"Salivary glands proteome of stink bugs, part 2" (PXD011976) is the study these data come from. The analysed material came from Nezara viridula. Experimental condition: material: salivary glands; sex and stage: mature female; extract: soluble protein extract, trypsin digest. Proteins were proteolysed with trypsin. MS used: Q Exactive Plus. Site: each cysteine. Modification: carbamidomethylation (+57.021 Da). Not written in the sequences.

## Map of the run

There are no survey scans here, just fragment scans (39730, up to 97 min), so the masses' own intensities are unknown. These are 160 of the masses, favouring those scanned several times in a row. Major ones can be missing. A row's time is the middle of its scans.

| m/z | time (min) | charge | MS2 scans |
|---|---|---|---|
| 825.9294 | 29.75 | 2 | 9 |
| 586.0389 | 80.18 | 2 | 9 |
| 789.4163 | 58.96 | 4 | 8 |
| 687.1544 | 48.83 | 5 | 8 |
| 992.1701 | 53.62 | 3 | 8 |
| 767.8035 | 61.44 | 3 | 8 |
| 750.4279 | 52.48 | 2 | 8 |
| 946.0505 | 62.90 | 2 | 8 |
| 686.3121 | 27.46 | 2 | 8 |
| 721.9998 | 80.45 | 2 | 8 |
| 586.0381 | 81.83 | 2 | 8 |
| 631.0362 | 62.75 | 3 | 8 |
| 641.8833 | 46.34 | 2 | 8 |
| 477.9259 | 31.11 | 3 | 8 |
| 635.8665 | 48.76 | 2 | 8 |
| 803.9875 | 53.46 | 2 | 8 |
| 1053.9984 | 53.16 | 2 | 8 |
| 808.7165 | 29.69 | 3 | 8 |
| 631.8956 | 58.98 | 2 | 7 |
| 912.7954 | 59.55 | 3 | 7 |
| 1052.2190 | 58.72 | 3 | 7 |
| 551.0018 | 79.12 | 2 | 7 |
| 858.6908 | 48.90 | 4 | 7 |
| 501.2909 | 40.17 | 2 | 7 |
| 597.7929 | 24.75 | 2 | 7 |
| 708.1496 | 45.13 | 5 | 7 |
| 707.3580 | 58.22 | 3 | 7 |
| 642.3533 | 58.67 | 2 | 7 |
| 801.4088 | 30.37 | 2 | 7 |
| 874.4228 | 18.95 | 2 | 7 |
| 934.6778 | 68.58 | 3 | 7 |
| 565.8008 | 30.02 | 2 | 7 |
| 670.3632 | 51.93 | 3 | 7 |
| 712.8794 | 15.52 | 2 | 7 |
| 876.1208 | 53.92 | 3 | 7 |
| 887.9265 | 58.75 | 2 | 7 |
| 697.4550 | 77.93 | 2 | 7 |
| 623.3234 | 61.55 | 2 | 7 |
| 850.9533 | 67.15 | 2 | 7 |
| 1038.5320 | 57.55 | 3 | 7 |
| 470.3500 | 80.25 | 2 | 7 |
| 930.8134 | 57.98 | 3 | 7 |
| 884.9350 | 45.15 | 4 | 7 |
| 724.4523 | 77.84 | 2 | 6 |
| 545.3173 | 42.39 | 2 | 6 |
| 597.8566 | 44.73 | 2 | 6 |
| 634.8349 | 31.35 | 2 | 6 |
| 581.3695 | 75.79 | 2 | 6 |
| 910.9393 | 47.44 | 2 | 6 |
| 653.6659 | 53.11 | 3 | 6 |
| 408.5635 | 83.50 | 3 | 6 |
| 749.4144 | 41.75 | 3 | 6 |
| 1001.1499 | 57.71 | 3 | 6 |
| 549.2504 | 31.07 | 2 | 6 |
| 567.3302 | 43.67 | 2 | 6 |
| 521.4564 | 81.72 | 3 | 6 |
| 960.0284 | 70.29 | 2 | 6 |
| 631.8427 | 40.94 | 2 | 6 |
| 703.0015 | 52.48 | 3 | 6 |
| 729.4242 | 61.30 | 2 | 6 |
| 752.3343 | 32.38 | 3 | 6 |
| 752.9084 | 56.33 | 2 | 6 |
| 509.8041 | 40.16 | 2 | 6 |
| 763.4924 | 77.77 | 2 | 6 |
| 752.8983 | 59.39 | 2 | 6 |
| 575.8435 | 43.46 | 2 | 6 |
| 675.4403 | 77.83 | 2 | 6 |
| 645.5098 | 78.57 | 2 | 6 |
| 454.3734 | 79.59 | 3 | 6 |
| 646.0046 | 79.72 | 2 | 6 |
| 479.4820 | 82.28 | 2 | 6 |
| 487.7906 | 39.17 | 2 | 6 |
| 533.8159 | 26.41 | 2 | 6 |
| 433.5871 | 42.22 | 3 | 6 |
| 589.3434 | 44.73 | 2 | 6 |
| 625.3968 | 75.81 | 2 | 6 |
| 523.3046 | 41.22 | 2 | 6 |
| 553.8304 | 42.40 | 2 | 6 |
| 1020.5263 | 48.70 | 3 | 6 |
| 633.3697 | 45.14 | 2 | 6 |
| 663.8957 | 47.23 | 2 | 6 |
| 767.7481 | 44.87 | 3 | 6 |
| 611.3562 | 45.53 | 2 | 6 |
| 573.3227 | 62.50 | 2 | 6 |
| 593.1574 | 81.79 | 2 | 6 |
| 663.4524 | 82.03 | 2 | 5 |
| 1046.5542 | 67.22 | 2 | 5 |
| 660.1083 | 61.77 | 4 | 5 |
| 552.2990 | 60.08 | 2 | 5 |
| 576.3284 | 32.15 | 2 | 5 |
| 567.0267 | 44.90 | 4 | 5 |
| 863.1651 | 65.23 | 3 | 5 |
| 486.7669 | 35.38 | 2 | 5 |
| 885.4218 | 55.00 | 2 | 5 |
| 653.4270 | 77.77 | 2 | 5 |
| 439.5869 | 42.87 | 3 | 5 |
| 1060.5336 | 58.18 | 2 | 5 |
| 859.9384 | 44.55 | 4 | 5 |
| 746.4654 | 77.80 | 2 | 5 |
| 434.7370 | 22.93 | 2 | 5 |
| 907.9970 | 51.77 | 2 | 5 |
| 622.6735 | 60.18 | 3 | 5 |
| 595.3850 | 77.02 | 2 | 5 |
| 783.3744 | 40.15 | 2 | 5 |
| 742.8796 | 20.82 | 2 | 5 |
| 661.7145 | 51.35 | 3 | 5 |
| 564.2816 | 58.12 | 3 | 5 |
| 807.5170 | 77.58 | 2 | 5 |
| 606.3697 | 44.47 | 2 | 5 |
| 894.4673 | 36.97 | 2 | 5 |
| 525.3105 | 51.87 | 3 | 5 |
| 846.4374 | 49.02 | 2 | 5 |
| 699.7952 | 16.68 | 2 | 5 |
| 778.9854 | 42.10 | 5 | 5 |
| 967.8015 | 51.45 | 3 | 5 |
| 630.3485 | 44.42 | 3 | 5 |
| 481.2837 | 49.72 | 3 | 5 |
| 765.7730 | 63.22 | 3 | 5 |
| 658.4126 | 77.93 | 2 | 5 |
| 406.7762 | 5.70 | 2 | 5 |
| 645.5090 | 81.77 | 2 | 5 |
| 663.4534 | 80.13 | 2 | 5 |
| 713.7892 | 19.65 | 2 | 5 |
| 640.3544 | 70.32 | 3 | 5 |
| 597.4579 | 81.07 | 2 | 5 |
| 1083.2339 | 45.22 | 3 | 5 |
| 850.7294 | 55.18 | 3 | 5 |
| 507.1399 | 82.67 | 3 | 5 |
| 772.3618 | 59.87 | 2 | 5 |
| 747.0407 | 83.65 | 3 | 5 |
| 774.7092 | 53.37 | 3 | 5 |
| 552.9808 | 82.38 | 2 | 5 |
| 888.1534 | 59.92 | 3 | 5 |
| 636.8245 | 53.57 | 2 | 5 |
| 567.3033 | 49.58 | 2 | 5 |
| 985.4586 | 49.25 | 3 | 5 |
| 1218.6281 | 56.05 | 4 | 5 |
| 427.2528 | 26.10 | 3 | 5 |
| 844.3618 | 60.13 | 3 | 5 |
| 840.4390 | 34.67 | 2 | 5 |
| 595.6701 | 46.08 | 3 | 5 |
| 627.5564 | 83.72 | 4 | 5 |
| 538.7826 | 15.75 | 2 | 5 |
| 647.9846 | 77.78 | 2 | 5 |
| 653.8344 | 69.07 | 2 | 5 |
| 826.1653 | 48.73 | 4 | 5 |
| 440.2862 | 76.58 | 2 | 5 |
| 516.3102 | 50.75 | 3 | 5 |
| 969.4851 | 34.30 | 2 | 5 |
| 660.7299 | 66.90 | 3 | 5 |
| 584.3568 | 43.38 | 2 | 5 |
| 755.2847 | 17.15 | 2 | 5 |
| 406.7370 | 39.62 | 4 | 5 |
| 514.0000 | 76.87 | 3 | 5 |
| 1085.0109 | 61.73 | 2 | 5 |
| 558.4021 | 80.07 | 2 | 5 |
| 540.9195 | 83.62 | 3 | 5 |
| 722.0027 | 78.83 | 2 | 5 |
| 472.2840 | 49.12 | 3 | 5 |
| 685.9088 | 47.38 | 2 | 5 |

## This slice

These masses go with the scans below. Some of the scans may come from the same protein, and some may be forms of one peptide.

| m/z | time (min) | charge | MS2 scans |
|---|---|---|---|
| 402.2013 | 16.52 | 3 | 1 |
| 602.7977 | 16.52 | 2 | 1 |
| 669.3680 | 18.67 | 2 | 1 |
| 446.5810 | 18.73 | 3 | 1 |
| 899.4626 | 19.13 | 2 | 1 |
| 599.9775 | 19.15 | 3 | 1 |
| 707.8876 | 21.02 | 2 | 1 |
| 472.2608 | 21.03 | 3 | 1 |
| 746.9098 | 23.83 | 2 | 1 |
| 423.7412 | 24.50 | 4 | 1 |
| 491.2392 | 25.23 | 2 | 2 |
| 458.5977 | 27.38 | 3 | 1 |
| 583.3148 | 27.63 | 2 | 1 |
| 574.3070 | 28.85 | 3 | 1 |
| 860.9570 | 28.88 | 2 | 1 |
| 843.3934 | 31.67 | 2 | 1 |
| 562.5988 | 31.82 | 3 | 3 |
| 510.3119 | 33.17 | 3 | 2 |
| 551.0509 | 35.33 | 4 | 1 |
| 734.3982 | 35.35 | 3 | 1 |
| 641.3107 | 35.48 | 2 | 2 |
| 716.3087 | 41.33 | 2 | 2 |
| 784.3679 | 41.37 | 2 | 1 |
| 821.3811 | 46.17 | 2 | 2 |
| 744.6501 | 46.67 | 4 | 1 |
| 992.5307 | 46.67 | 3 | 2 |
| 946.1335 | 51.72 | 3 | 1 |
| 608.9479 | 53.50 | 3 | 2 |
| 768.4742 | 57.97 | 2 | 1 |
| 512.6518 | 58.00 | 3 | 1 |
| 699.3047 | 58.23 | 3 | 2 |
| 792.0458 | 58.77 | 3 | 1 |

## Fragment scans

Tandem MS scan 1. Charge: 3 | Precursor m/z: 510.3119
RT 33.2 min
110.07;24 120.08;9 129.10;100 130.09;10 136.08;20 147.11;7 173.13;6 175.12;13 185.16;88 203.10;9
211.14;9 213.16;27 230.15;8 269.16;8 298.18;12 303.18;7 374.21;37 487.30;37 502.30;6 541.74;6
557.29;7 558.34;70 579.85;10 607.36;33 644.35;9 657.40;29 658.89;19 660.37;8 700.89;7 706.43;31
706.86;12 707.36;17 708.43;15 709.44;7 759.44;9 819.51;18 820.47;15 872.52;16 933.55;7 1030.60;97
Proposed sequence: IVGTKPLYVALAQR
Match confidence: confident
Runners-up: nothing close
Protein: Polyadenylate-binding protein (NEZAVI_LOCUS14044, A0A9P0HQM8)
Identified fragments:
imm. Y	136.08
y1	175.12
a2	185.16
internal-PL	211.14
b2	213.16
internal-TK	230.15
y2	303.18
y3	374.21
y4	487.30
internal-KPLY	502.30
y5	558.34
y10^2	579.85
y6	657.40
y12^2	658.89
y13^2	708.43
y7	820.47
b8	872.52
y8	933.55
y9	1030.60

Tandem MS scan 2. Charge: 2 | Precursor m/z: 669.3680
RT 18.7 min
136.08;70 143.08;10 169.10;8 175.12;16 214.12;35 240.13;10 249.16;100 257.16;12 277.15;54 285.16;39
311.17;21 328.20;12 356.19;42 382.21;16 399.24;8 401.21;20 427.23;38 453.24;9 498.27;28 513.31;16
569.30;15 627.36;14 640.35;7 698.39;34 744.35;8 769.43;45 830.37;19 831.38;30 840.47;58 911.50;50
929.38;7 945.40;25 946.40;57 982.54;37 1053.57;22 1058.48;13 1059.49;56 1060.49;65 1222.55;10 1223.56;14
Proposed sequence: AAAAAAAAAANPAVAR
Match confidence: confident
Runners-up: nothing close
Protein: Polyadenylate-binding protein (NEZAVI_LOCUS14044, A0A9P0HQM8)
Identified fragments:
b2	143.08
internal-PA	169.10
y1	175.12
b3	214.12
a4	257.16
b4	285.16
y3-NH3	328.20
b5	356.19
internal-NPAV	382.21
y4-NH3	399.24
b6	427.23
b7	498.27
y5	513.31
b8	569.30
y6	627.36
b9	640.35
y7	698.39
y8	769.43
y9	840.47
y10	911.50
y11	982.54
y12	1053.57

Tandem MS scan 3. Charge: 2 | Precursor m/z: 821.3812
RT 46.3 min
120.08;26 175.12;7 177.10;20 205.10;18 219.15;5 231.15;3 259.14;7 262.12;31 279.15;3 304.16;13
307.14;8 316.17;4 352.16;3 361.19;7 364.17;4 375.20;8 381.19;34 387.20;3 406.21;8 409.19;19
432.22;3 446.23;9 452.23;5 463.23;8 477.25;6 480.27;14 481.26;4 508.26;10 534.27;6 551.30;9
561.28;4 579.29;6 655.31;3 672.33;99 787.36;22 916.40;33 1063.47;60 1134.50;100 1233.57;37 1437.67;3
Proposed sequence: GFGFVAFEDPEAAER
Match confidence: confident
Runners-up: nothing close
Protein: Polyadenylate-binding protein (NEZAVI_LOCUS14044, A0A9P0HQM8)
Identified fragments:
imm. F	120.08
y1	175.12
a2	177.10
b2	205.10
b3	262.12
y2	304.16
internal-FGF	352.16
y3	375.20
a4	381.19
b4	409.19
y4	446.23
b5	508.26
a6	551.30
b6-H2O	561.28
b6	579.29
y6-NH3	655.31
y6	672.33
y7	787.36
y8	916.40
y9	1063.47
y10	1134.50
y11	1233.57
y13	1437.67

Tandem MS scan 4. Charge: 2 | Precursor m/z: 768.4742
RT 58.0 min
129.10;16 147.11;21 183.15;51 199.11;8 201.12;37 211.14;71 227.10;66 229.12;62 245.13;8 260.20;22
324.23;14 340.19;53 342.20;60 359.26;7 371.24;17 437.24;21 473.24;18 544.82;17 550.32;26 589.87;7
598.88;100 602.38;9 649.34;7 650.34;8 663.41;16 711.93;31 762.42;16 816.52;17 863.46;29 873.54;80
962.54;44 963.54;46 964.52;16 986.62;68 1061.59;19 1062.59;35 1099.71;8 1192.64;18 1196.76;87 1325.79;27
Proposed sequence: IPEPILGTITAAVLK
Match confidence: confident
Runners-up: nothing close
Protein: mitogen-activated protein kinase kinase (NEZAVI_LOCUS15563, A0A9P0HV55)
Identified fragments:
y1-H2O	129.10
y1	147.11
a2	183.15
internal-PE-CO	199.11
b2	211.14
internal-PE	227.10
y2	260.20
internal-PIL	324.23
b3	340.19
y3	359.26
b4	437.24
b5	550.32
y12-H2O^2	589.87
y12^2	598.88
y6	602.38
b6	663.41
y14^2	711.93
y8	816.52
y9	873.54
y10	986.62
y11	1099.71
y12	1196.76

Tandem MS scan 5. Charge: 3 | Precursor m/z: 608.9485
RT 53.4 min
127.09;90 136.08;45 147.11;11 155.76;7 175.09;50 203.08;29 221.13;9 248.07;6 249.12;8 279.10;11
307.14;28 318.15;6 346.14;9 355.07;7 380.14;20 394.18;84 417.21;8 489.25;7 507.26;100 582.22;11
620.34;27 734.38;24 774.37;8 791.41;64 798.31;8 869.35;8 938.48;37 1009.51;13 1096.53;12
Proposed sequence: AMYDTFSAFGNILSCK
Match confidence: confident
Runners-up: nothing close
Protein: Polyadenylate-binding protein (NEZAVI_LOCUS14044, A0A9P0HQM8)
Identified fragments:
imm. Y	136.08
y1	147.11
a2	175.09
b2	203.08
internal-TF-CO	221.13
internal-SC	248.07
internal-TF	249.12
internal-YD	279.10
y2	307.14
internal-YDT	380.14
y3	394.18
y4-H2O	489.25
y4	507.26
b5	582.22
y5	620.34
y6	734.38
y7-NH3	774.37
y7	791.41
b7-H2O	798.31
b8-H2O	869.35
y8	938.48
y9	1009.51
y10	1096.53

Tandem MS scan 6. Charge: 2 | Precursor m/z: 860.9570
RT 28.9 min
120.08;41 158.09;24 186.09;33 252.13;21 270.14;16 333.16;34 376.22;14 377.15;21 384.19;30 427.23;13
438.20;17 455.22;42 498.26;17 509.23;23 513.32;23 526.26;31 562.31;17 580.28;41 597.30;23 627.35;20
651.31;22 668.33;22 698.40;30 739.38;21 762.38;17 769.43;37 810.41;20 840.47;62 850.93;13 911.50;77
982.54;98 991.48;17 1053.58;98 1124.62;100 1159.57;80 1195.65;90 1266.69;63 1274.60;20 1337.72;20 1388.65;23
Compared with scan 2, the neutral mass is about 383.18 Da heavier. Recurring here: that scan's y5, y6, y7, y8, y9, y10, y11 and y12. Moved by the same mass: that scan's b2 to 526.26 (b6 here), b3 to 597.30 (b7 here), b4 to 668.33 (b8 here), b5 to 739.38 (b9 here), b6 to 810.41 (b10 here).
Proposed sequence: PTANAAAAAAAAAANPAVAR
Match confidence: confident
Runners-up: nothing close
Protein: Polyadenylate-binding protein (NEZAVI_LOCUS14044, A0A9P0HQM8)
Identified fragments:
y1-NH3	158.09
internal-AN	186.09
b3-H2O	252.13
b3	270.14
b4	384.19
a5	427.23
b5-NH3	438.20
b5	455.22
a6	498.26
b6-NH3	509.23
y5	513.32
b6	526.26
b7-NH3	580.28
b7	597.30
y6	627.35
b8-NH3	651.31
b8	668.33
y7	698.40
b9	739.38
y8	769.43
b10	810.41
y9	840.47
y10	911.50
y11	982.54
y12	1053.58
y13	1124.62
y14	1195.65
y15	1266.69
y16	1337.72

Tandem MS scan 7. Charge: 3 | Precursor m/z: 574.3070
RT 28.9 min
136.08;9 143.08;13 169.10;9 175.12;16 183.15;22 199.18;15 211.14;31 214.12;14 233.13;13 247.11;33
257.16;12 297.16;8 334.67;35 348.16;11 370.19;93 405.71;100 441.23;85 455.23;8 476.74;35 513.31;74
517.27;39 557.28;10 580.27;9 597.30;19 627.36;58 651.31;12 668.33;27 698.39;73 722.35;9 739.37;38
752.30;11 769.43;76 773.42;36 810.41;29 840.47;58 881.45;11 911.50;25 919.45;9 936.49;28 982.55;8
The same neutral mass as scan 6, in a different charge state and at about the same time. Recurring here: that scan's b9, b10, y5, y6, y7, y8, y9 and y10.
Proposed sequence: PTANAAAAAAAAAANPAVAR
Match confidence: confident
Runners-up: nothing close
Protein: Polyadenylate-binding protein (NEZAVI_LOCUS14044, A0A9P0HQM8)
Identified fragments:
internal-AA	143.08
internal-PA	169.10
y1	175.12
internal-AAA	214.12
y5^2	257.16
b5	455.23
y5	513.31
b7-NH3	580.27
b7	597.30
y6	627.36
b8-NH3	651.31
b8	668.33
y7	698.39
b9-NH3	722.35
b9	739.37
y8	769.43
b10	810.41
y9	840.47
b11	881.45
y10	911.50

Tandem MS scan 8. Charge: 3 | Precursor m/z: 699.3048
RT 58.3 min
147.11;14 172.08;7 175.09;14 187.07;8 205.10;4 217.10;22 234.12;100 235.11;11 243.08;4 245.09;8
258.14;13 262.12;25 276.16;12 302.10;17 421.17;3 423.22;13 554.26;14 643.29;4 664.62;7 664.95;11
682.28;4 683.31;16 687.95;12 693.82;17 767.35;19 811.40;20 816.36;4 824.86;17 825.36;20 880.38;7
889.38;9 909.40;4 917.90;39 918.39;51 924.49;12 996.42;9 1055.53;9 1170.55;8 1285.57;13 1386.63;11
Proposed sequence: NFGEDFTDDMLKEMFEK
Match confidence: confident
Runners-up: nothing close
Protein: Polyadenylate-binding protein (NEZAVI_LOCUS14044, A0A9P0HQM8)
Identified fragments:
y1	147.11
internal-GE	187.07
internal-FG	205.10
a2	234.12
b2-NH3	245.09
y2-H2O	258.14
b2	262.12
y2	276.16
internal-GED	302.10
y3	423.22
y4	554.26
y10^2	643.29
y5	683.31
y11^2	693.82
y12^2	767.35
y6	811.40
y13-NH3^2	816.36
y13^2	824.86
y13^2 iso1	825.36
y14-H2O^2	880.38
y14^2	889.38
y15^2	917.90
y15^2 iso1	918.39
y7	924.49
y8	1055.53
y9	1170.55
y10	1285.57
y11	1386.63

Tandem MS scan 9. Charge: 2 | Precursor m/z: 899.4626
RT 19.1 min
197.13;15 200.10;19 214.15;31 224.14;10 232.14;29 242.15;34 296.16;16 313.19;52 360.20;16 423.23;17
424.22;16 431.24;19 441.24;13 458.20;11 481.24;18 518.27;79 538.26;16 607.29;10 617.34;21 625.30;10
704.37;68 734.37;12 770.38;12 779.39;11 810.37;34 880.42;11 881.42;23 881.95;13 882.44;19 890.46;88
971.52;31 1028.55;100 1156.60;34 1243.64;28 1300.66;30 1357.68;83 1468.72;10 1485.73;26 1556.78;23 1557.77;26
Proposed sequence: QLAQGGSQGAPVSVSAQGR
Match confidence: confident
Runners-up: nothing close
Protein: Polyadenylate-binding protein (NEZAVI_LOCUS14044, A0A9P0HQM8)
Identified fragments:
internal-PV	197.13
internal-AQ	200.10
a2	214.15
b2-H2O	224.14
y2	232.14
b2	242.15
b3-NH3	296.16
b3	313.19
y3	360.20
b4-H2O	423.23
b4-NH3	424.22
y4	431.24
b4	441.24
b5-NH3	481.24
y5	518.27
b6-NH3	538.26
y6	617.34
y7	704.37
y16-H2O^2	734.37
b8	770.38
b9-NH3	810.37
b10-H2O	880.42
parent-H2O^2	890.46
y10	971.52
y11	1028.55
y12	1156.60
y13	1243.64
y14	1300.66
y15	1357.68
y16-NH3	1468.72
y16	1485.73
y17	1556.78
y17 iso1	1557.77

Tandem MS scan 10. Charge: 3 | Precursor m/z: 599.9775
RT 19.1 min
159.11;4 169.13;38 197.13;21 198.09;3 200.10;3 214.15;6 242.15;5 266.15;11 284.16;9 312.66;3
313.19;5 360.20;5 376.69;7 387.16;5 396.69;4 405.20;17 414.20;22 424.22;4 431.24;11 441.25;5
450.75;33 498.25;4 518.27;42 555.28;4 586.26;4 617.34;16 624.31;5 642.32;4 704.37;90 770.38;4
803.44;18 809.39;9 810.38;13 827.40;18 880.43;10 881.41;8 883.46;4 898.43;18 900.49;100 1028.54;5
Same neutral mass as scan 9, at another charge and at about the same time. Recurring here: that scan's b4, b8, y3, y4, y5, y6, y7 and y11.
Proposed sequence: QLAQGGSQGAPVSVSAQGR
Match confidence: confident
Runners-up: nothing close
Protein: Polyadenylate-binding protein (NEZAVI_LOCUS14044, A0A9P0HQM8)
Identified fragments:
internal-PV-CO	169.13
internal-PV	197.13
internal-AQ	200.10
a2	214.15
b2	242.15
internal-PVS-H2O	266.15
internal-PVS	284.16
b3	313.19
y3	360.20
y4-NH3	414.20
b4-NH3	424.22
y4	431.24
b4	441.25
y9^2	450.75
y5	518.27
b6	555.28
y6	617.34
b7-H2O	624.31
b7	642.32
y7	704.37
b8	770.38
y8	803.44
b9-H2O	809.39
b9-NH3	810.38
b9	827.40
b10-H2O	880.43
b10-NH3	881.41
y9-NH3	883.46
b10	898.43
y9	900.49
y11	1028.54

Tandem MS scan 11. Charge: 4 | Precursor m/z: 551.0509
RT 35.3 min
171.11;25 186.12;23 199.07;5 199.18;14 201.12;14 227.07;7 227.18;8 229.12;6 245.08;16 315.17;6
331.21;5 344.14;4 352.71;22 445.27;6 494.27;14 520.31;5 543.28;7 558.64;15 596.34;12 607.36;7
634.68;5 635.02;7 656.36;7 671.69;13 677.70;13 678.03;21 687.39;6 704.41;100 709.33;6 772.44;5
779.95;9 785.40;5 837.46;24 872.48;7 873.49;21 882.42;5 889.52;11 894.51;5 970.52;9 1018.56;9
Proposed sequence: AVEDLN[+0.9840]GKELIEGKPLYVGR
Match confidence: confident
Runners-up: nothing close
Protein: Polyadenylate-binding protein (NEZAVI_LOCUS14044, A0A9P0HQM8)
Identified fragments:
b2	171.11
internal-GK	186.12
internal-LI-CO	199.18
internal-VE-CO	201.12
internal-ED-H2O	227.07
internal-LI	227.18
internal-VE	229.12
internal-ED	245.08
internal-GKE	315.17
y3	331.21
internal-VED	344.14
y6^2	352.71
y8^2	445.27
y4	494.27
y14^3	520.31
y15^3	558.64
y16^3	596.34
y5	607.36
y17^3	634.68
y17^3 iso1	635.02
y18^3	677.70
y18^3 iso1	678.03
y12^2	687.39
y6	704.41
y14^2	779.95
y15^2	837.46
y8	889.52
y9	1018.56

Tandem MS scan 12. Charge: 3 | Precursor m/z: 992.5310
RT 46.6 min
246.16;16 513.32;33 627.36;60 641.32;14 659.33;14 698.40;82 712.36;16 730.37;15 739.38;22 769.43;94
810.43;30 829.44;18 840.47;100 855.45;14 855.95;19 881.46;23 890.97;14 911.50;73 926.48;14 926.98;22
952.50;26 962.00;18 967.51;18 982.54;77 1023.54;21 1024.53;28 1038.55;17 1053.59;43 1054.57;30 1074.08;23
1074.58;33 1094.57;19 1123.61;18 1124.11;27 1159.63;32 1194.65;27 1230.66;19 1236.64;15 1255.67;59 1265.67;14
Relative to scan 6, the neutral mass is about 1254.67 Da heavier. Shared peaks include scan 6's y5, y6, y7, y8, y9, y10, y11 and y12.
Proposed sequence: SSISAAAAAVAAAGRPTANAAAAAAAAAANPAVAR
Match confidence: confident
Runners-up: nothing close
Protein: Polyadenylate-binding protein (NEZAVI_LOCUS14044, A0A9P0HQM8)
Identified fragments:
y2	246.16
y5	513.32
y6	627.36
b8-H2O	641.32
b8	659.33
y7	698.40
b9-H2O	712.36
b9	730.37
y8	769.43
b10	829.44
y9	840.47
b20^2	855.45
b20^2 iso1	855.95
b21^2	890.97
y10	911.50
b22^2	926.48
b22^2 iso1	926.98
b23^2	962.00
y22^2	967.51
y11	982.54
b13-H2O	1024.53
y24^2	1038.55
y12	1053.59
y25^2	1074.08
y25^2 iso1	1074.58
y26^2	1123.61
y26^2 iso1	1124.11
y28^2	1194.65
b15	1255.67
y30^2	1265.67

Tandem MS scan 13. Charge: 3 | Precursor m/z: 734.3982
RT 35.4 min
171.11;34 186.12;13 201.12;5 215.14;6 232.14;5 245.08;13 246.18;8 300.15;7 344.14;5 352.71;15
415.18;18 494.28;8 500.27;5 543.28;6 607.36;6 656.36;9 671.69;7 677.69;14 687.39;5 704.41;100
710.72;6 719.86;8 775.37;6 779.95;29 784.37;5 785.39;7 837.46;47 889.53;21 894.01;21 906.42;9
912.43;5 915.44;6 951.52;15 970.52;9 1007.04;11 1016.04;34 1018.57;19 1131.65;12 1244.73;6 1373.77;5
Same neutral mass as scan 11, in a different charge state and at about the same time. Shared peaks include scan 11's y6, y6^2, y8, y9, y12^2, y14^2, y15^2 and y18^3.
Proposed sequence: AVEDLN[+0.9840]GKELIEGKPLYVGR
Match confidence: confident
Runners-up: nothing close
Protein: Polyadenylate-binding protein (NEZAVI_LOCUS14044, A0A9P0HQM8)
Identified fragments:
b2	171.11
internal-GK	186.12
y2	232.14
internal-ED	245.08
b3	300.15
internal-VED	344.14
y6^2	352.71
b4	415.18
y4	494.28
y5	607.36
y18^3	677.69
y12^2	687.39
y6	704.41
y19^3	710.72
y14^2	779.95
y15^2	837.46
y8	889.53
y16^2	894.01
y17^2	951.52
y18-H2O^2	1007.04
y18^2	1016.04
y9	1018.57
y10	1131.65
y11	1244.73
y12	1373.77

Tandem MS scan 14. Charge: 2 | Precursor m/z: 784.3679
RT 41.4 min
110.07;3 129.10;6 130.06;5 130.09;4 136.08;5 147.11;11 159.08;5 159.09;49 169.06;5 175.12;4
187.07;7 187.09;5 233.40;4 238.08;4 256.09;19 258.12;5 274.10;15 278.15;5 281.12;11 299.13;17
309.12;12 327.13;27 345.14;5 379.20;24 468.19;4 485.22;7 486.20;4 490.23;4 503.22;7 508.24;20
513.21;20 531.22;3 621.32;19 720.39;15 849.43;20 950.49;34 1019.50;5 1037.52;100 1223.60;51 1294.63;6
Proposed sequence: EGSAWSTEVLETMK
Match confidence: confident
Runners-up: nothing close
Protein: 3-hydroxyisobutyryl-CoA hydrolase, mitochondrial (NEZAVI_LOCUS7813, A0A9P0MHB3)
Identified fragments:
y1-H2O	129.10
y1-NH3	130.09
y1	147.11
a2	159.08
imm. W	159.09
b2-H2O	169.06
b2	187.07
b3-H2O	256.09
internal-AW	258.12
b3	274.10
y2	278.15
b4-H2O	327.13
b4	345.14
y3	379.20
y4-H2O	490.23
a5	503.22
y4	508.24
b5-H2O	513.21
b5	531.22
y5	621.32
y6	720.39
y7	849.43
y8	950.49
y9-H2O	1019.50
y9	1037.52
y10	1223.60
y11	1294.63

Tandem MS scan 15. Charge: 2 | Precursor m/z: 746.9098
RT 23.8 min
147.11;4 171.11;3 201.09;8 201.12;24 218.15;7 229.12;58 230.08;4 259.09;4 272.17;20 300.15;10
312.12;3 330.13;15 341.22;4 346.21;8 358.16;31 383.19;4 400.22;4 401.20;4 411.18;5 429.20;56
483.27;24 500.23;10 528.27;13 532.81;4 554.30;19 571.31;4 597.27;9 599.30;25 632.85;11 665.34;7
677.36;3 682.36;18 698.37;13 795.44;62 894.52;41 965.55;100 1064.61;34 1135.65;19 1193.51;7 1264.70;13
Proposed sequence: VEEAVAVLQAHQAK
Match confidence: confident
Runners-up: nothing close
Protein: Polyadenylate-binding protein (NEZAVI_LOCUS14044, A0A9P0HQM8)
Identified fragments:
y1	147.11
internal-AV	171.11
internal-EA	201.09
a2	201.12
y2	218.15
b2	229.12
internal-EE	259.09
internal-EAV	300.15
internal-EEA-H2O	312.12
internal-EEA	330.13
internal-VLQ	341.22
y3	346.21
b3	358.16
a4	401.20
b4-H2O	411.18
b4	429.20
y4	483.27
b5	528.27
y10^2	532.81
y5	554.30
a6	571.31
b6	599.30
y12^2	632.85
y6-NH3	665.34
y6	682.36
b7	698.37
y7	795.44
y8	894.52
y9	965.55
y10	1064.61
y11	1135.65
y12	1264.70

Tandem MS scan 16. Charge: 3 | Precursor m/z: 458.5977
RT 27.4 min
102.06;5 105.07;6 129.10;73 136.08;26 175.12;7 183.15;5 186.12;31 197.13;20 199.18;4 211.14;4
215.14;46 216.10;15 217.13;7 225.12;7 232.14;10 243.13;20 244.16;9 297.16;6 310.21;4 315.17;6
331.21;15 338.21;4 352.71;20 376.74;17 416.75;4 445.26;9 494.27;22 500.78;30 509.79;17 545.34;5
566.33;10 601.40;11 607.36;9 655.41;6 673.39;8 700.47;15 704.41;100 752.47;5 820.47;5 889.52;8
Relative to scan 13, this peptide measures about 827.40 Da lighter. The peaks in common include that scan's y2, y4, y5, y6, y6^2 and y8.
Proposed sequence: ELIEGKPLYVGR
Match confidence: confident
Runners-up: nothing close
Protein: Polyadenylate-binding protein (NEZAVI_LOCUS14044, A0A9P0HQM8)
Identified fragments:
a1	102.06
imm. Y	136.08
y1	175.12
internal-PL-CO	183.15
internal-GK	186.12
internal-PL	211.14
a2	215.14
b2-H2O	225.12
y2	232.14
b2	243.13
internal-EGK-H2O	297.16
internal-EGK	315.17
y3	331.21
b3-H2O	338.21
y6^2	352.71
y7^2	416.75
y8^2	445.26
y4	494.27
y9-H2O^2	500.78
y9^2	509.79
y10^2	566.33
y5	607.36
y6	704.41
y8	889.52

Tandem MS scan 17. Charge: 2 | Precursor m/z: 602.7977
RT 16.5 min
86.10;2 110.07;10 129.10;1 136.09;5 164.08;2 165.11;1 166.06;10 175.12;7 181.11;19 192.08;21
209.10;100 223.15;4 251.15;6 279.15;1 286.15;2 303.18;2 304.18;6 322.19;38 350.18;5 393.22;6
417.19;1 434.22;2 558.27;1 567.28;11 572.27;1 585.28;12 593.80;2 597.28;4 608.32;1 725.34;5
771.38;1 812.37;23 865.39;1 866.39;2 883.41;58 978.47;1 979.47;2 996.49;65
Proposed sequence: AHLASQYMQR
Match confidence: confident
Runners-up: nothing close
Protein: Polyadenylate-binding protein (NEZAVI_LOCUS14044, A0A9P0HQM8)
Identified fragments:
imm. L/I	86.10
imm. H	110.07
y1	175.12
a2	181.11
b2	209.10
internal-HL-CO	223.15
internal-HL	251.15
y2-NH3	286.15
y2	303.18
b3-H2O	304.18
b3	322.19
b4	393.22
y3-NH3	417.19
y3	434.22
y9-H2O^2	558.27
y9^2	567.28
parent-H2O^2	593.80
y4	597.28
b6	608.32
y5	725.34
b7	771.38
y6	812.37
y7-H2O	865.39
y7-NH3	866.39
y7	883.41
y8-H2O	978.47
y8-NH3	979.47
y8	996.49

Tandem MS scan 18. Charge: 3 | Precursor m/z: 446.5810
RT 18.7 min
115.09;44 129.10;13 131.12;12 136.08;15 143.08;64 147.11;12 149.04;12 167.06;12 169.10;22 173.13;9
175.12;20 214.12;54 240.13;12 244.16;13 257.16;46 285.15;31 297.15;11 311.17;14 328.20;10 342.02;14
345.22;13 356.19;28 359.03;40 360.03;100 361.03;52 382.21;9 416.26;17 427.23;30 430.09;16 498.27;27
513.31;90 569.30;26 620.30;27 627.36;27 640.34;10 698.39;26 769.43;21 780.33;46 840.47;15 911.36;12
Same neutral mass as scan 2, at another charge and at about the same time. The peaks in common include that scan's b8, b9, y1, y5, y6, y7, y8 and y9.
Proposed sequence: AAAAAAAAAANPAVAR
Match confidence: confident
Runners-up: nothing close
Protein: Polyadenylate-binding protein (NEZAVI_LOCUS14044, A0A9P0HQM8)
Identified fragments:
a2	115.09
b2	143.08
internal-PA	169.10
y1	175.12
b3	214.12
y5^2	257.16
b4	285.15
y3-NH3	328.20
y3	345.22
b5	356.19
internal-NPAV	382.21
y4	416.26
b6	427.23
b7	498.27
y5	513.31
b8	569.30
y6	627.36
b9	640.34
y7	698.39
y8	769.43
y9	840.47

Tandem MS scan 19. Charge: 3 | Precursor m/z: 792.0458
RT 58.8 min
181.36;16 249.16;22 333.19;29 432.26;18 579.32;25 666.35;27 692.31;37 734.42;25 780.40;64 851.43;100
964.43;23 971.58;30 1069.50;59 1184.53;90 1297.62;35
Proposed sequence: ICDFGVSGQLIDSMANSFVGTR
Match confidence: confident
Runners-up: nothing close
Protein: mitogen-activated protein kinase kinase (NEZAVI_LOCUS15563, A0A9P0HV55)
Identified fragments:
y3	333.19
y4	432.26
y5	579.32
y6	666.35
b6	692.31
y7	780.40
y8	851.43
b9	964.43
y10	1069.50
y11	1184.53
y12	1297.62

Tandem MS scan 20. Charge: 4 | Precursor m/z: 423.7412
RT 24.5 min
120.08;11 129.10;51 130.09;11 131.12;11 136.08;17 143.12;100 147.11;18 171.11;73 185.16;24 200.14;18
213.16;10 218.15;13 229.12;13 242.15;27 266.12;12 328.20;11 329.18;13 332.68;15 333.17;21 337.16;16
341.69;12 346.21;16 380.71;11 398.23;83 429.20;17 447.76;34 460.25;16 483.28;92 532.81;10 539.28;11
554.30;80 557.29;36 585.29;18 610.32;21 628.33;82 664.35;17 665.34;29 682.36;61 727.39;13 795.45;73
Compared with scan 15, this peptide measures about 199.13 Da heavier. Shared peaks include scan 15's y1, y2, y3, y5, y6, y7 and y10^2. Shifted by that mass: that scan's b3 to 557.29 (b5 here), b4 to 628.33 (b6 here), b5 to 727.39 (b7 here).
Proposed sequence: AKVEEAVAVLQAHQAK
Match confidence: confident
Runners-up: nothing close
Protein: Polyadenylate-binding protein (NEZAVI_LOCUS14044, A0A9P0HQM8)
Identified fragments:
y1-H2O	129.10
y1-NH3	130.09
internal-AV-CO	143.12
y1	147.11
internal-AV	171.11
internal-VL-CO	185.16
b2	200.14
internal-VL	213.16
y2	218.15
internal-VE	229.12
internal-LQ	242.15
internal-HQ	266.12
y3-H2O	328.20
y3-NH3	329.18
y6-NH3^2	333.17
internal-QAH	337.16
y6^2	341.69
y3	346.21
y7^2	398.23
internal-VEEA	429.20
y8^2	447.76
y10^2	532.81
b5-H2O	539.28
y5	554.30
b5	557.29
b6-H2O	610.32
b6	628.33
y6-NH3	665.34
y6	682.36
b7	727.39
y7	795.45

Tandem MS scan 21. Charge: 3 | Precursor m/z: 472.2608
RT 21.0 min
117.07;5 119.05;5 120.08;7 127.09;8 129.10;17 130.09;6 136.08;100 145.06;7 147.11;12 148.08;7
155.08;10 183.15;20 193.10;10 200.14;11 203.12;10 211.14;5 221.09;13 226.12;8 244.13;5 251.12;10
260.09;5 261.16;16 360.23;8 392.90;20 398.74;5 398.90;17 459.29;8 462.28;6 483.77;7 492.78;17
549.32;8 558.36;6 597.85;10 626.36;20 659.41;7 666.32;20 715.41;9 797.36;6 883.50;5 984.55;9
Proposed sequence: YGPITSHTVVVNK
Match confidence: confident
Runners-up: nothing close
Protein: Polyadenylate-binding protein (NEZAVI_LOCUS14044, A0A9P0HQM8)
Identified fragments:
internal-GP-CO	127.09
y1-H2O	129.10
y1-NH3	130.09
imm. Y	136.08
y1	147.11
internal-GP	155.08
internal-PI-CO	183.15
a2	193.10
internal-PI	211.14
b2	221.09
y2-NH3	244.13
y2	261.16
y3	360.23
y7^2	398.74
y11^3	398.90
y4	459.29
y9-H2O^2	483.77
y9^2	492.78
y10^2	549.32
y5	558.36
y11^2	597.85
y12^2	626.36
y6	659.41
y8	883.50
y9	984.55

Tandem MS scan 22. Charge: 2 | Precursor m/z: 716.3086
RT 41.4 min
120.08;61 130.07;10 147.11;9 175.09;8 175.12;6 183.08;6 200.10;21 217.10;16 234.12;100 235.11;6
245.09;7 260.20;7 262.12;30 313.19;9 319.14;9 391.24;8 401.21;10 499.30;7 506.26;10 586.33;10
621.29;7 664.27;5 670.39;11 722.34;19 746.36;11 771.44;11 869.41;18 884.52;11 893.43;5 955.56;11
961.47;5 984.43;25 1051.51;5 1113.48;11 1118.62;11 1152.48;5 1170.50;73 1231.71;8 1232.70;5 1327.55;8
Relative to scan 8, this peptide measures about 664.29 Da lighter. Recurring here: that scan's b2 and y1. Moved by the same mass: that scan's y7 to 260.20 (y2 here), y8 to 391.24 (y3 here), y9 to 506.26 (y4 here), y10 to 621.29 (y5 here), y11 to 722.34 (y6 here).
Proposed sequence: NFGEDFTDDMLK
Match confidence: confident
Runners-up: nothing close
Protein: Polyadenylate-binding protein (NEZAVI_LOCUS14044, A0A9P0HQM8)
Identified fragments:
imm. F	120.08
y1	147.11
a2	234.12
b2-NH3	245.09
y2	260.20
b2	262.12
b3	319.14
y3	391.24
y4	506.26
y5	621.29
y6	722.34
y7	869.41
y8	984.43
y9	1113.48
y10-H2O	1152.48
y10	1170.50
Probable second peptide in the scan: TENGPLQLGSPSAFCSPINR/3 at m/z 715.68, with y1 175.12, y4 499.30, y5 586.33, y6 746.36, y7 893.43

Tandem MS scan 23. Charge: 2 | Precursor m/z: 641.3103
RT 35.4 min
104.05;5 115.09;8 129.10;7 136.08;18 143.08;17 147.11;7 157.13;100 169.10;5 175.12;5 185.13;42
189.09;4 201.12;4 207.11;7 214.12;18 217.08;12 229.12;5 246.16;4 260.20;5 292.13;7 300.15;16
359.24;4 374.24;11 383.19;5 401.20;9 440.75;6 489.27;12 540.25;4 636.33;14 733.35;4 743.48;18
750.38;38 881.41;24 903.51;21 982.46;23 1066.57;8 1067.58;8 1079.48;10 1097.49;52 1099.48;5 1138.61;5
Proposed sequence: ALDTMNFDNLK
Match confidence: confident
Runners-up: nothing close
Protein: Polyadenylate-binding protein (NEZAVI_LOCUS14044, A0A9P0HQM8)
Identified fragments:
imm. M	104.05
y1-H2O	129.10
y1	147.11
a2	157.13
b2	185.13
internal-DT-CO	189.09
internal-LD-CO	201.12
internal-DT	217.08
internal-LD	229.12
y2	260.20
b3	300.15
y3	374.24
b4-H2O	383.19
b4	401.20
y4	489.27
y9-H2O^2	540.25
y5	636.33
y6-NH3	733.35
y6	750.38
y7	881.41
y8	982.46
y9-H2O	1079.48
y9	1097.49

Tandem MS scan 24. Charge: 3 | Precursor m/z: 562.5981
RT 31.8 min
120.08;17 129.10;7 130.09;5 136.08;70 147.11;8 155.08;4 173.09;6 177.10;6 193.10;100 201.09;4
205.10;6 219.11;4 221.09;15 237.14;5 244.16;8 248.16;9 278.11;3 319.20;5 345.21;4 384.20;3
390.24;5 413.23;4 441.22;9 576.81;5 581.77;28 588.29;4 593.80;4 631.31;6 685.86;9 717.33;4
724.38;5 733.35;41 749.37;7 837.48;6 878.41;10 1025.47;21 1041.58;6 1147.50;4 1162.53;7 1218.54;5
Proposed sequence: GYGFVHFETEEAATK
Match confidence: confident
Runners-up: nothing close
Protein: Polyadenylate-binding protein (NEZAVI_LOCUS14044, A0A9P0HQM8)
Identified fragments:
imm. F	120.08
y1-H2O	129.10
y1-NH3	130.09
imm. Y	136.08
y1	147.11
internal-AT-H2O	155.08
internal-AT	173.09
internal-GF-CO	177.10
a2	193.10
internal-EA	201.09
internal-GF	205.10
b2	221.09
internal-VH	237.14
y2	248.16
b3	278.11
y3	319.20
internal-FVH	384.20
y4	390.24
internal-GFVH	441.22
y10^2	581.77
y11^2	631.31
y13^2	733.35
y7	749.37
y8	878.41
y9	1025.47
y10	1162.53

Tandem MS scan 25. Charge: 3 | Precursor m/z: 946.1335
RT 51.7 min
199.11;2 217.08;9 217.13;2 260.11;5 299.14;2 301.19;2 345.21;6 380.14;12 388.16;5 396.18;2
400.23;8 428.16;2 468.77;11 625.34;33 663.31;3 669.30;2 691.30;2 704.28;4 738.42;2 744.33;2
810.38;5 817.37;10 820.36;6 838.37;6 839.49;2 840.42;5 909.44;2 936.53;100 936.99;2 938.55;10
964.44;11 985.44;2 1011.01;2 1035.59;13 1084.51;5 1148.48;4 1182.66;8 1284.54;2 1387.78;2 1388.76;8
Proposed sequence: MQQMGQIFPTGGTGGYFVPTLPQPQR
Match confidence: fairly confident
Runners-up: nothing close
Protein: Polyadenylate-binding protein (NEZAVI_LOCUS14044, A0A9P0HQM8)
Identified fragments:
internal-PT	199.11
b2	260.11
b3	388.16
y3	400.23
y8^2	468.77
y5	625.34
y6	738.42
b7	817.37
y8	936.53
y18^2	936.99
b8	964.44
y9	1035.59
y10	1182.66

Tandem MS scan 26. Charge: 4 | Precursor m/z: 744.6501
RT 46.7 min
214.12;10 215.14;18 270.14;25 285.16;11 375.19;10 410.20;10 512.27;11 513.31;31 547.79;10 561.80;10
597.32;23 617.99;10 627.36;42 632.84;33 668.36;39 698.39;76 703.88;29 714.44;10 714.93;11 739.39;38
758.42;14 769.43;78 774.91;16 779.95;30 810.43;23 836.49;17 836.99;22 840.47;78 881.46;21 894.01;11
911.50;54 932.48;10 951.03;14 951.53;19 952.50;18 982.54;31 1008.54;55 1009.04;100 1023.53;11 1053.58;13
The same neutral mass as scan 12, in a different charge state and at about the same time. The peaks in common include that scan's y5, y6, y7, y8, y9, y10, y11 and y12.
Proposed sequence: SSISAAAAAVAAAGRPTANAAAAAAAAAANPAVAR
Match confidence: fairly confident
Runners-up: nothing close
Protein: Polyadenylate-binding protein (NEZAVI_LOCUS14044, A0A9P0HQM8)
Identified fragments:
internal-AAA	214.12
b3-H2O	270.14
internal-AAAA	285.16
b4	375.19
y5	513.31
y6	627.36
b16-NH3^2	668.36
y7	698.39
y8	769.43
y9	840.47
y10	911.50
y11	982.54
y12	1053.58

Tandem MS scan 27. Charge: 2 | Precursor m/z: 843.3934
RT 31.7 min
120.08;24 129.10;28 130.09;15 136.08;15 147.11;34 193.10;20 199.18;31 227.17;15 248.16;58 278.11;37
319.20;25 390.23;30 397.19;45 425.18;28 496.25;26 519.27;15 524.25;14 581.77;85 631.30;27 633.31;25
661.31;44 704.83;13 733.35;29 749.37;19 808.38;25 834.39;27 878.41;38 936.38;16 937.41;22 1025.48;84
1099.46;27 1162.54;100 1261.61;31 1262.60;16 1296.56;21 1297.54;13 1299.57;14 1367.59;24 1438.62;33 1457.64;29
Same neutral mass as scan 24, at another charge and at about the same time. Recurring here: scan 24's y4, y7, y8, y9, y10, y10^2, y11^2 and y13^2.
Proposed sequence: GYGFVHFETEEAATK
Match confidence: confident
Runners-up: nothing close
Protein: Polyadenylate-binding protein (NEZAVI_LOCUS14044, A0A9P0HQM8)
Identified fragments:
imm. F	120.08
y1-H2O	129.10
y1-NH3	130.09
imm. Y	136.08
y1	147.11
a2	193.10
y2	248.16
b3	278.11
y3	319.20
y4	390.23
a4	397.19
b4	425.18
a5	496.25
y5	519.27
b5	524.25
y10^2	581.77
y11^2	631.30
a6	633.31
b6	661.31
y12^2	704.83
y13^2	733.35
y7	749.37
b7	808.38
parent-H2O^2	834.39
y8	878.41
b8	937.41
y9	1025.48
y10	1162.54
y11	1261.61
b11	1296.56
b12	1367.59
b13	1438.62

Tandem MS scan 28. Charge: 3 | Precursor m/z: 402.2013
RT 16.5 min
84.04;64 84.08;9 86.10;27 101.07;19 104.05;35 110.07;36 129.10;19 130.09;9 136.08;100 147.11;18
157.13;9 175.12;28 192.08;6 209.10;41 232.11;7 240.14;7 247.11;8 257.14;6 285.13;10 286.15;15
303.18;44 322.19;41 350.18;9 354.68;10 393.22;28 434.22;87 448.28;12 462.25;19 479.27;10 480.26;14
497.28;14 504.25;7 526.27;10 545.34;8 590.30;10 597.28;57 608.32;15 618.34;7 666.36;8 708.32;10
The same neutral mass as scan 17, in a different charge state and at about the same time. Recurring here: that scan's b2, b3, b4, b6, y1, y2, y3 and y4.
Proposed sequence: AHLASQYMQR
Match confidence: confident
Runners-up: nothing close
Protein: Polyadenylate-binding protein (NEZAVI_LOCUS14044, A0A9P0HQM8)
Identified fragments:
imm. Q-NH3	84.04
imm. L/I	86.10
imm. Q	101.07
imm. M	104.05
imm. H	110.07
imm. Y	136.08
y1	175.12
b2	209.10
y2-NH3	286.15
y2	303.18
b3	322.19
b4	393.22
y3	434.22
b5-H2O	462.25
b5	480.26
b6-H2O	590.30
y4	597.28
b6	608.32
y5-NH3	708.32

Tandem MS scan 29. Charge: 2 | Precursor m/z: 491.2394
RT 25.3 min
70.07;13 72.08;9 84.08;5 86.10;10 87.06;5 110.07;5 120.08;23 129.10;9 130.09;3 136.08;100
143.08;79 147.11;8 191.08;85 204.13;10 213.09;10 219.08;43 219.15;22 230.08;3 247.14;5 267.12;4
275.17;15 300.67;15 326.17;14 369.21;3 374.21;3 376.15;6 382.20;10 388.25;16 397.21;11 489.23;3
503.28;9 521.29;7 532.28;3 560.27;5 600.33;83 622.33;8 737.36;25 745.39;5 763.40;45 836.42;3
Proposed sequence: SMYPDLAGK
Match confidence: confident
Runners-up: nothing close
Protein: Polyadenylate-binding protein (NEZAVI_LOCUS14044, A0A9P0HQM8)
Identified fragments:
imm. P	70.07
imm. K-NH3	84.08
imm. L/I	86.10
y1-H2O	129.10
y1-NH3	130.09
imm. Y	136.08
y1	147.11
a2	191.08
y2	204.13
internal-PD	213.09
b2	219.08
y3	275.17
y6^2	300.67
internal-PDL	326.17
internal-YPD	376.15
y7^2	382.20
y4	388.25
internal-PDLA	397.21
internal-YPDL	489.23
y5	503.28
y6	600.33
y7-H2O	745.39
y7	763.40

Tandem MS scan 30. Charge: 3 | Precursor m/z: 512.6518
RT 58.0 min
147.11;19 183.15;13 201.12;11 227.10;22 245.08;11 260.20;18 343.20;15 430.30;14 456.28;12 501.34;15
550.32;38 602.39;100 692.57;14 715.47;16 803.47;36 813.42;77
The same neutral mass as scan 4, at another charge and at about the same time. Shared peaks include scan 4's b5, y1, y2 and y6.
Proposed sequence: IPEPILGTITAAVLK
Match confidence: confident
Runners-up: nothing close
Protein: mitogen-activated protein kinase kinase (NEZAVI_LOCUS15563, A0A9P0HV55)
Identified fragments:
y1	147.11
a2	183.15
internal-PE	227.10
y2	260.20
internal-TAAV	343.20
y4	430.30
y5	501.34
b5	550.32
y6	602.39
y7	715.47
b8-H2O	803.47

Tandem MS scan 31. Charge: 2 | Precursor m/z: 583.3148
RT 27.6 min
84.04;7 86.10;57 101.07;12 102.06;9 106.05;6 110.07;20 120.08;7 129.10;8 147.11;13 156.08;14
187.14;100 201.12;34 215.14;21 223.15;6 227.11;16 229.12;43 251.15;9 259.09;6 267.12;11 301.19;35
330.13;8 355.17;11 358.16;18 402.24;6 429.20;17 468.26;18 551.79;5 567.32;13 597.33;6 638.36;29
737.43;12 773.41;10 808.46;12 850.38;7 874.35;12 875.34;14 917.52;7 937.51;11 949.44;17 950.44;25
Relative to scan 15, the neutral mass is about 327.19 Da lighter. Recurring here: scan 15's b2, b3 and b4. Shifted by that mass: that scan's y4 to 156.08 (y1 here), y5 to 227.11 (y2 here), y6 to 355.17 (y3 here), y7 to 468.26 (y4 here), y8 to 567.32 (y5 here).
Proposed sequence: VEEAVAVLQAH
Match confidence: confident
Runners-up: nothing close
Protein: Polyadenylate-binding protein (NEZAVI_LOCUS14044, A0A9P0HQM8)
Identified fragments:
imm. E-H2O	84.04
imm. L/I	86.10
imm. Q	101.07
imm. E	102.06
imm. H	110.07
y1	156.08
a2	201.12
y2	227.11
b2	229.12
internal-EE	259.09
internal-EEA	330.13
y3	355.17
b3	358.16
b4	429.20
y4	468.26
y5	567.32
y6	638.36
y7	737.43
y8	808.46
y9	937.51

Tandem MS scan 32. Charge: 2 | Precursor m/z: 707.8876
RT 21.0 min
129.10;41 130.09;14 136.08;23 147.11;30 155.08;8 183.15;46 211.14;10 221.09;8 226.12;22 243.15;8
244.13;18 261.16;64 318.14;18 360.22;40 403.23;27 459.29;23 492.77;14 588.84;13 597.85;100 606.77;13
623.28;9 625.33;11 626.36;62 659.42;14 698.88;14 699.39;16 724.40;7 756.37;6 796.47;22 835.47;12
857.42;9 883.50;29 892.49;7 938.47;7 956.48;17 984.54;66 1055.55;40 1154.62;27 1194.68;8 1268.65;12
Same neutral mass as scan 21, in a different charge state and at about the same time. The peaks in common include that scan's y3, y4, y6, y8, y9, y9^2, y11^2 and y12^2.
Proposed sequence: YGPITSHTVVVNK
Match confidence: confident
Runners-up: nothing close
Protein: Polyadenylate-binding protein (NEZAVI_LOCUS14044, A0A9P0HQM8)
Identified fragments:
y1-H2O	129.10
y1-NH3	130.09
imm. Y	136.08
y1	147.11
internal-GP	155.08
internal-PI-CO	183.15
internal-PI	211.14
b2	221.09
y2-H2O	243.15
y2-NH3	244.13
y2	261.16
b3	318.14
y3	360.22
y4	459.29
y9^2	492.77
y11-H2O^2	588.84
y11^2	597.85
y12^2	626.36
y6	659.42
parent-H2O^2	698.88
parent-H2O^2 iso1	699.39
b7	756.37
y7	796.47
b8	857.42
y8	883.50
b9-H2O	938.47
b9	956.48
y9	984.54
b10	1055.55
b11	1154.62
y11	1194.68
b12	1268.65

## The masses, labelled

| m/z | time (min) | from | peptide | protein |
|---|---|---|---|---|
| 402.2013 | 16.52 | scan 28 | AHLASQYMQR | Polyadenylate-binding protein (A0A9P0HQM8) |
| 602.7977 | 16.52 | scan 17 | AHLASQYMQR | Polyadenylate-binding protein (A0A9P0HQM8) |
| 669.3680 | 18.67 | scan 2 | AAAAAAAAAANPAVAR | Polyadenylate-binding protein (A0A9P0HQM8) |
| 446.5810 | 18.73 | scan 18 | AAAAAAAAAANPAVAR | Polyadenylate-binding protein (A0A9P0HQM8) |
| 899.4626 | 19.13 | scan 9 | QLAQGGSQGAPVSVSAQGR | Polyadenylate-binding protein (A0A9P0HQM8) |
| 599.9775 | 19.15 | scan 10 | QLAQGGSQGAPVSVSAQGR | Polyadenylate-binding protein (A0A9P0HQM8) |
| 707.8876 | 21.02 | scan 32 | YGPITSHTVVVNK | Polyadenylate-binding protein (A0A9P0HQM8) |
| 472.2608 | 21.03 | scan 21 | YGPITSHTVVVNK | Polyadenylate-binding protein (A0A9P0HQM8) |
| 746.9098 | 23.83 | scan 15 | VEEAVAVLQAHQAK | Polyadenylate-binding protein (A0A9P0HQM8) |
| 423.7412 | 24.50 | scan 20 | AKVEEAVAVLQAHQAK | Polyadenylate-binding protein (A0A9P0HQM8) |
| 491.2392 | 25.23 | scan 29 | SMYPDLAGK | Polyadenylate-binding protein (A0A9P0HQM8) |
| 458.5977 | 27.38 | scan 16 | ELIEGKPLYVGR | Polyadenylate-binding protein (A0A9P0HQM8) |
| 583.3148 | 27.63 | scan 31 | VEEAVAVLQAH | Polyadenylate-binding protein (A0A9P0HQM8) |
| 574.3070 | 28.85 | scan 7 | PTANAAAAAAAAAANPAVAR | Polyadenylate-binding protein (A0A9P0HQM8) |
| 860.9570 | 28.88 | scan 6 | PTANAAAAAAAAAANPAVAR | Polyadenylate-binding protein (A0A9P0HQM8) |
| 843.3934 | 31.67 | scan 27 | GYGFVHFETEEAATK | Polyadenylate-binding protein (A0A9P0HQM8) |
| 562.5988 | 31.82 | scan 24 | GYGFVHFETEEAATK | Polyadenylate-binding protein (A0A9P0HQM8) |
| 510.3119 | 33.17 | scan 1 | IVGTKPLYVALAQR | Polyadenylate-binding protein (A0A9P0HQM8) |
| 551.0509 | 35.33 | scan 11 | AVEDLN[+0.9840]GKELIEGKPLYVGR | Polyadenylate-binding protein (A0A9P0HQM8) |
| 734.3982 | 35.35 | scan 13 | AVEDLN[+0.9840]GKELIEGKPLYVGR | Polyadenylate-binding protein (A0A9P0HQM8) |
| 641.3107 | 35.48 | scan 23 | ALDTMNFDNLK | Polyadenylate-binding protein (A0A9P0HQM8) |
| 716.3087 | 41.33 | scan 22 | NFGEDFTDDMLK | Polyadenylate-binding protein (A0A9P0HQM8) |
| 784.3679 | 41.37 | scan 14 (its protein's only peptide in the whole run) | EGSAWSTEVLETMK | 3-hydroxyisobutyryl-CoA hydrolase, mitochondrial (A0A9P0MHB3) (rests on one peptide) |
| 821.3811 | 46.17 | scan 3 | GFGFVAFEDPEAAER | Polyadenylate-binding protein (A0A9P0HQM8) |
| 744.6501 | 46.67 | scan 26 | SSISAAAAAVAAAGRPTANAAAAAAAAAANPAVAR | Polyadenylate-binding protein (A0A9P0HQM8) |
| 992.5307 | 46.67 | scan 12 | SSISAAAAAVAAAGRPTANAAAAAAAAAANPAVAR | Polyadenylate-binding protein (A0A9P0HQM8) |
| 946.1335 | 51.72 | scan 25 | MQQMGQIFPTGGTGGYFVPTLPQPQR | Polyadenylate-binding protein (A0A9P0HQM8) |
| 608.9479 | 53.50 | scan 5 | AMYDTFSAFGNILSCK | Polyadenylate-binding protein (A0A9P0HQM8) |
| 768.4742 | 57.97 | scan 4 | IPEPILGTITAAVLK | mitogen-activated protein kinase kinase (A0A9P0HV55) |
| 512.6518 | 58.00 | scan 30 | IPEPILGTITAAVLK | mitogen-activated protein kinase kinase (A0A9P0HV55) |
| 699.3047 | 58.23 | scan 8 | NFGEDFTDDMLKEMFEK | Polyadenylate-binding protein (A0A9P0HQM8) |
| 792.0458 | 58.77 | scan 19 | ICDFGVSGQLIDSMANSFVGTR | mitogen-activated protein kinase kinase (A0A9P0HV55) |

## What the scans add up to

- Scans 1, 2, 3, 5, 6, 7, 8, 9, 10, 11, 12, 13, 15, 16, 17, 18, 20, 21, 22, 23, 24, 25, 26, 27, 28, 29, 31 and 32: 20 peptides of Polyadenylate-binding protein (NEZAVI_LOCUS14044, A0A9P0HQM8). These scans cover residues 70-80, 116-131, 142-156, 200-229, 235-269, 361-374, 380-389, 395-420, 488-541, 608-616 and 641-656 of its 665 residues.
- Scans 4, 19 and 30: 2 peptides of mitogen-activated protein kinase kinase (NEZAVI_LOCUS15563, A0A9P0HV55). These scans cover residues 176-190 and 221-242 of its 414 residues.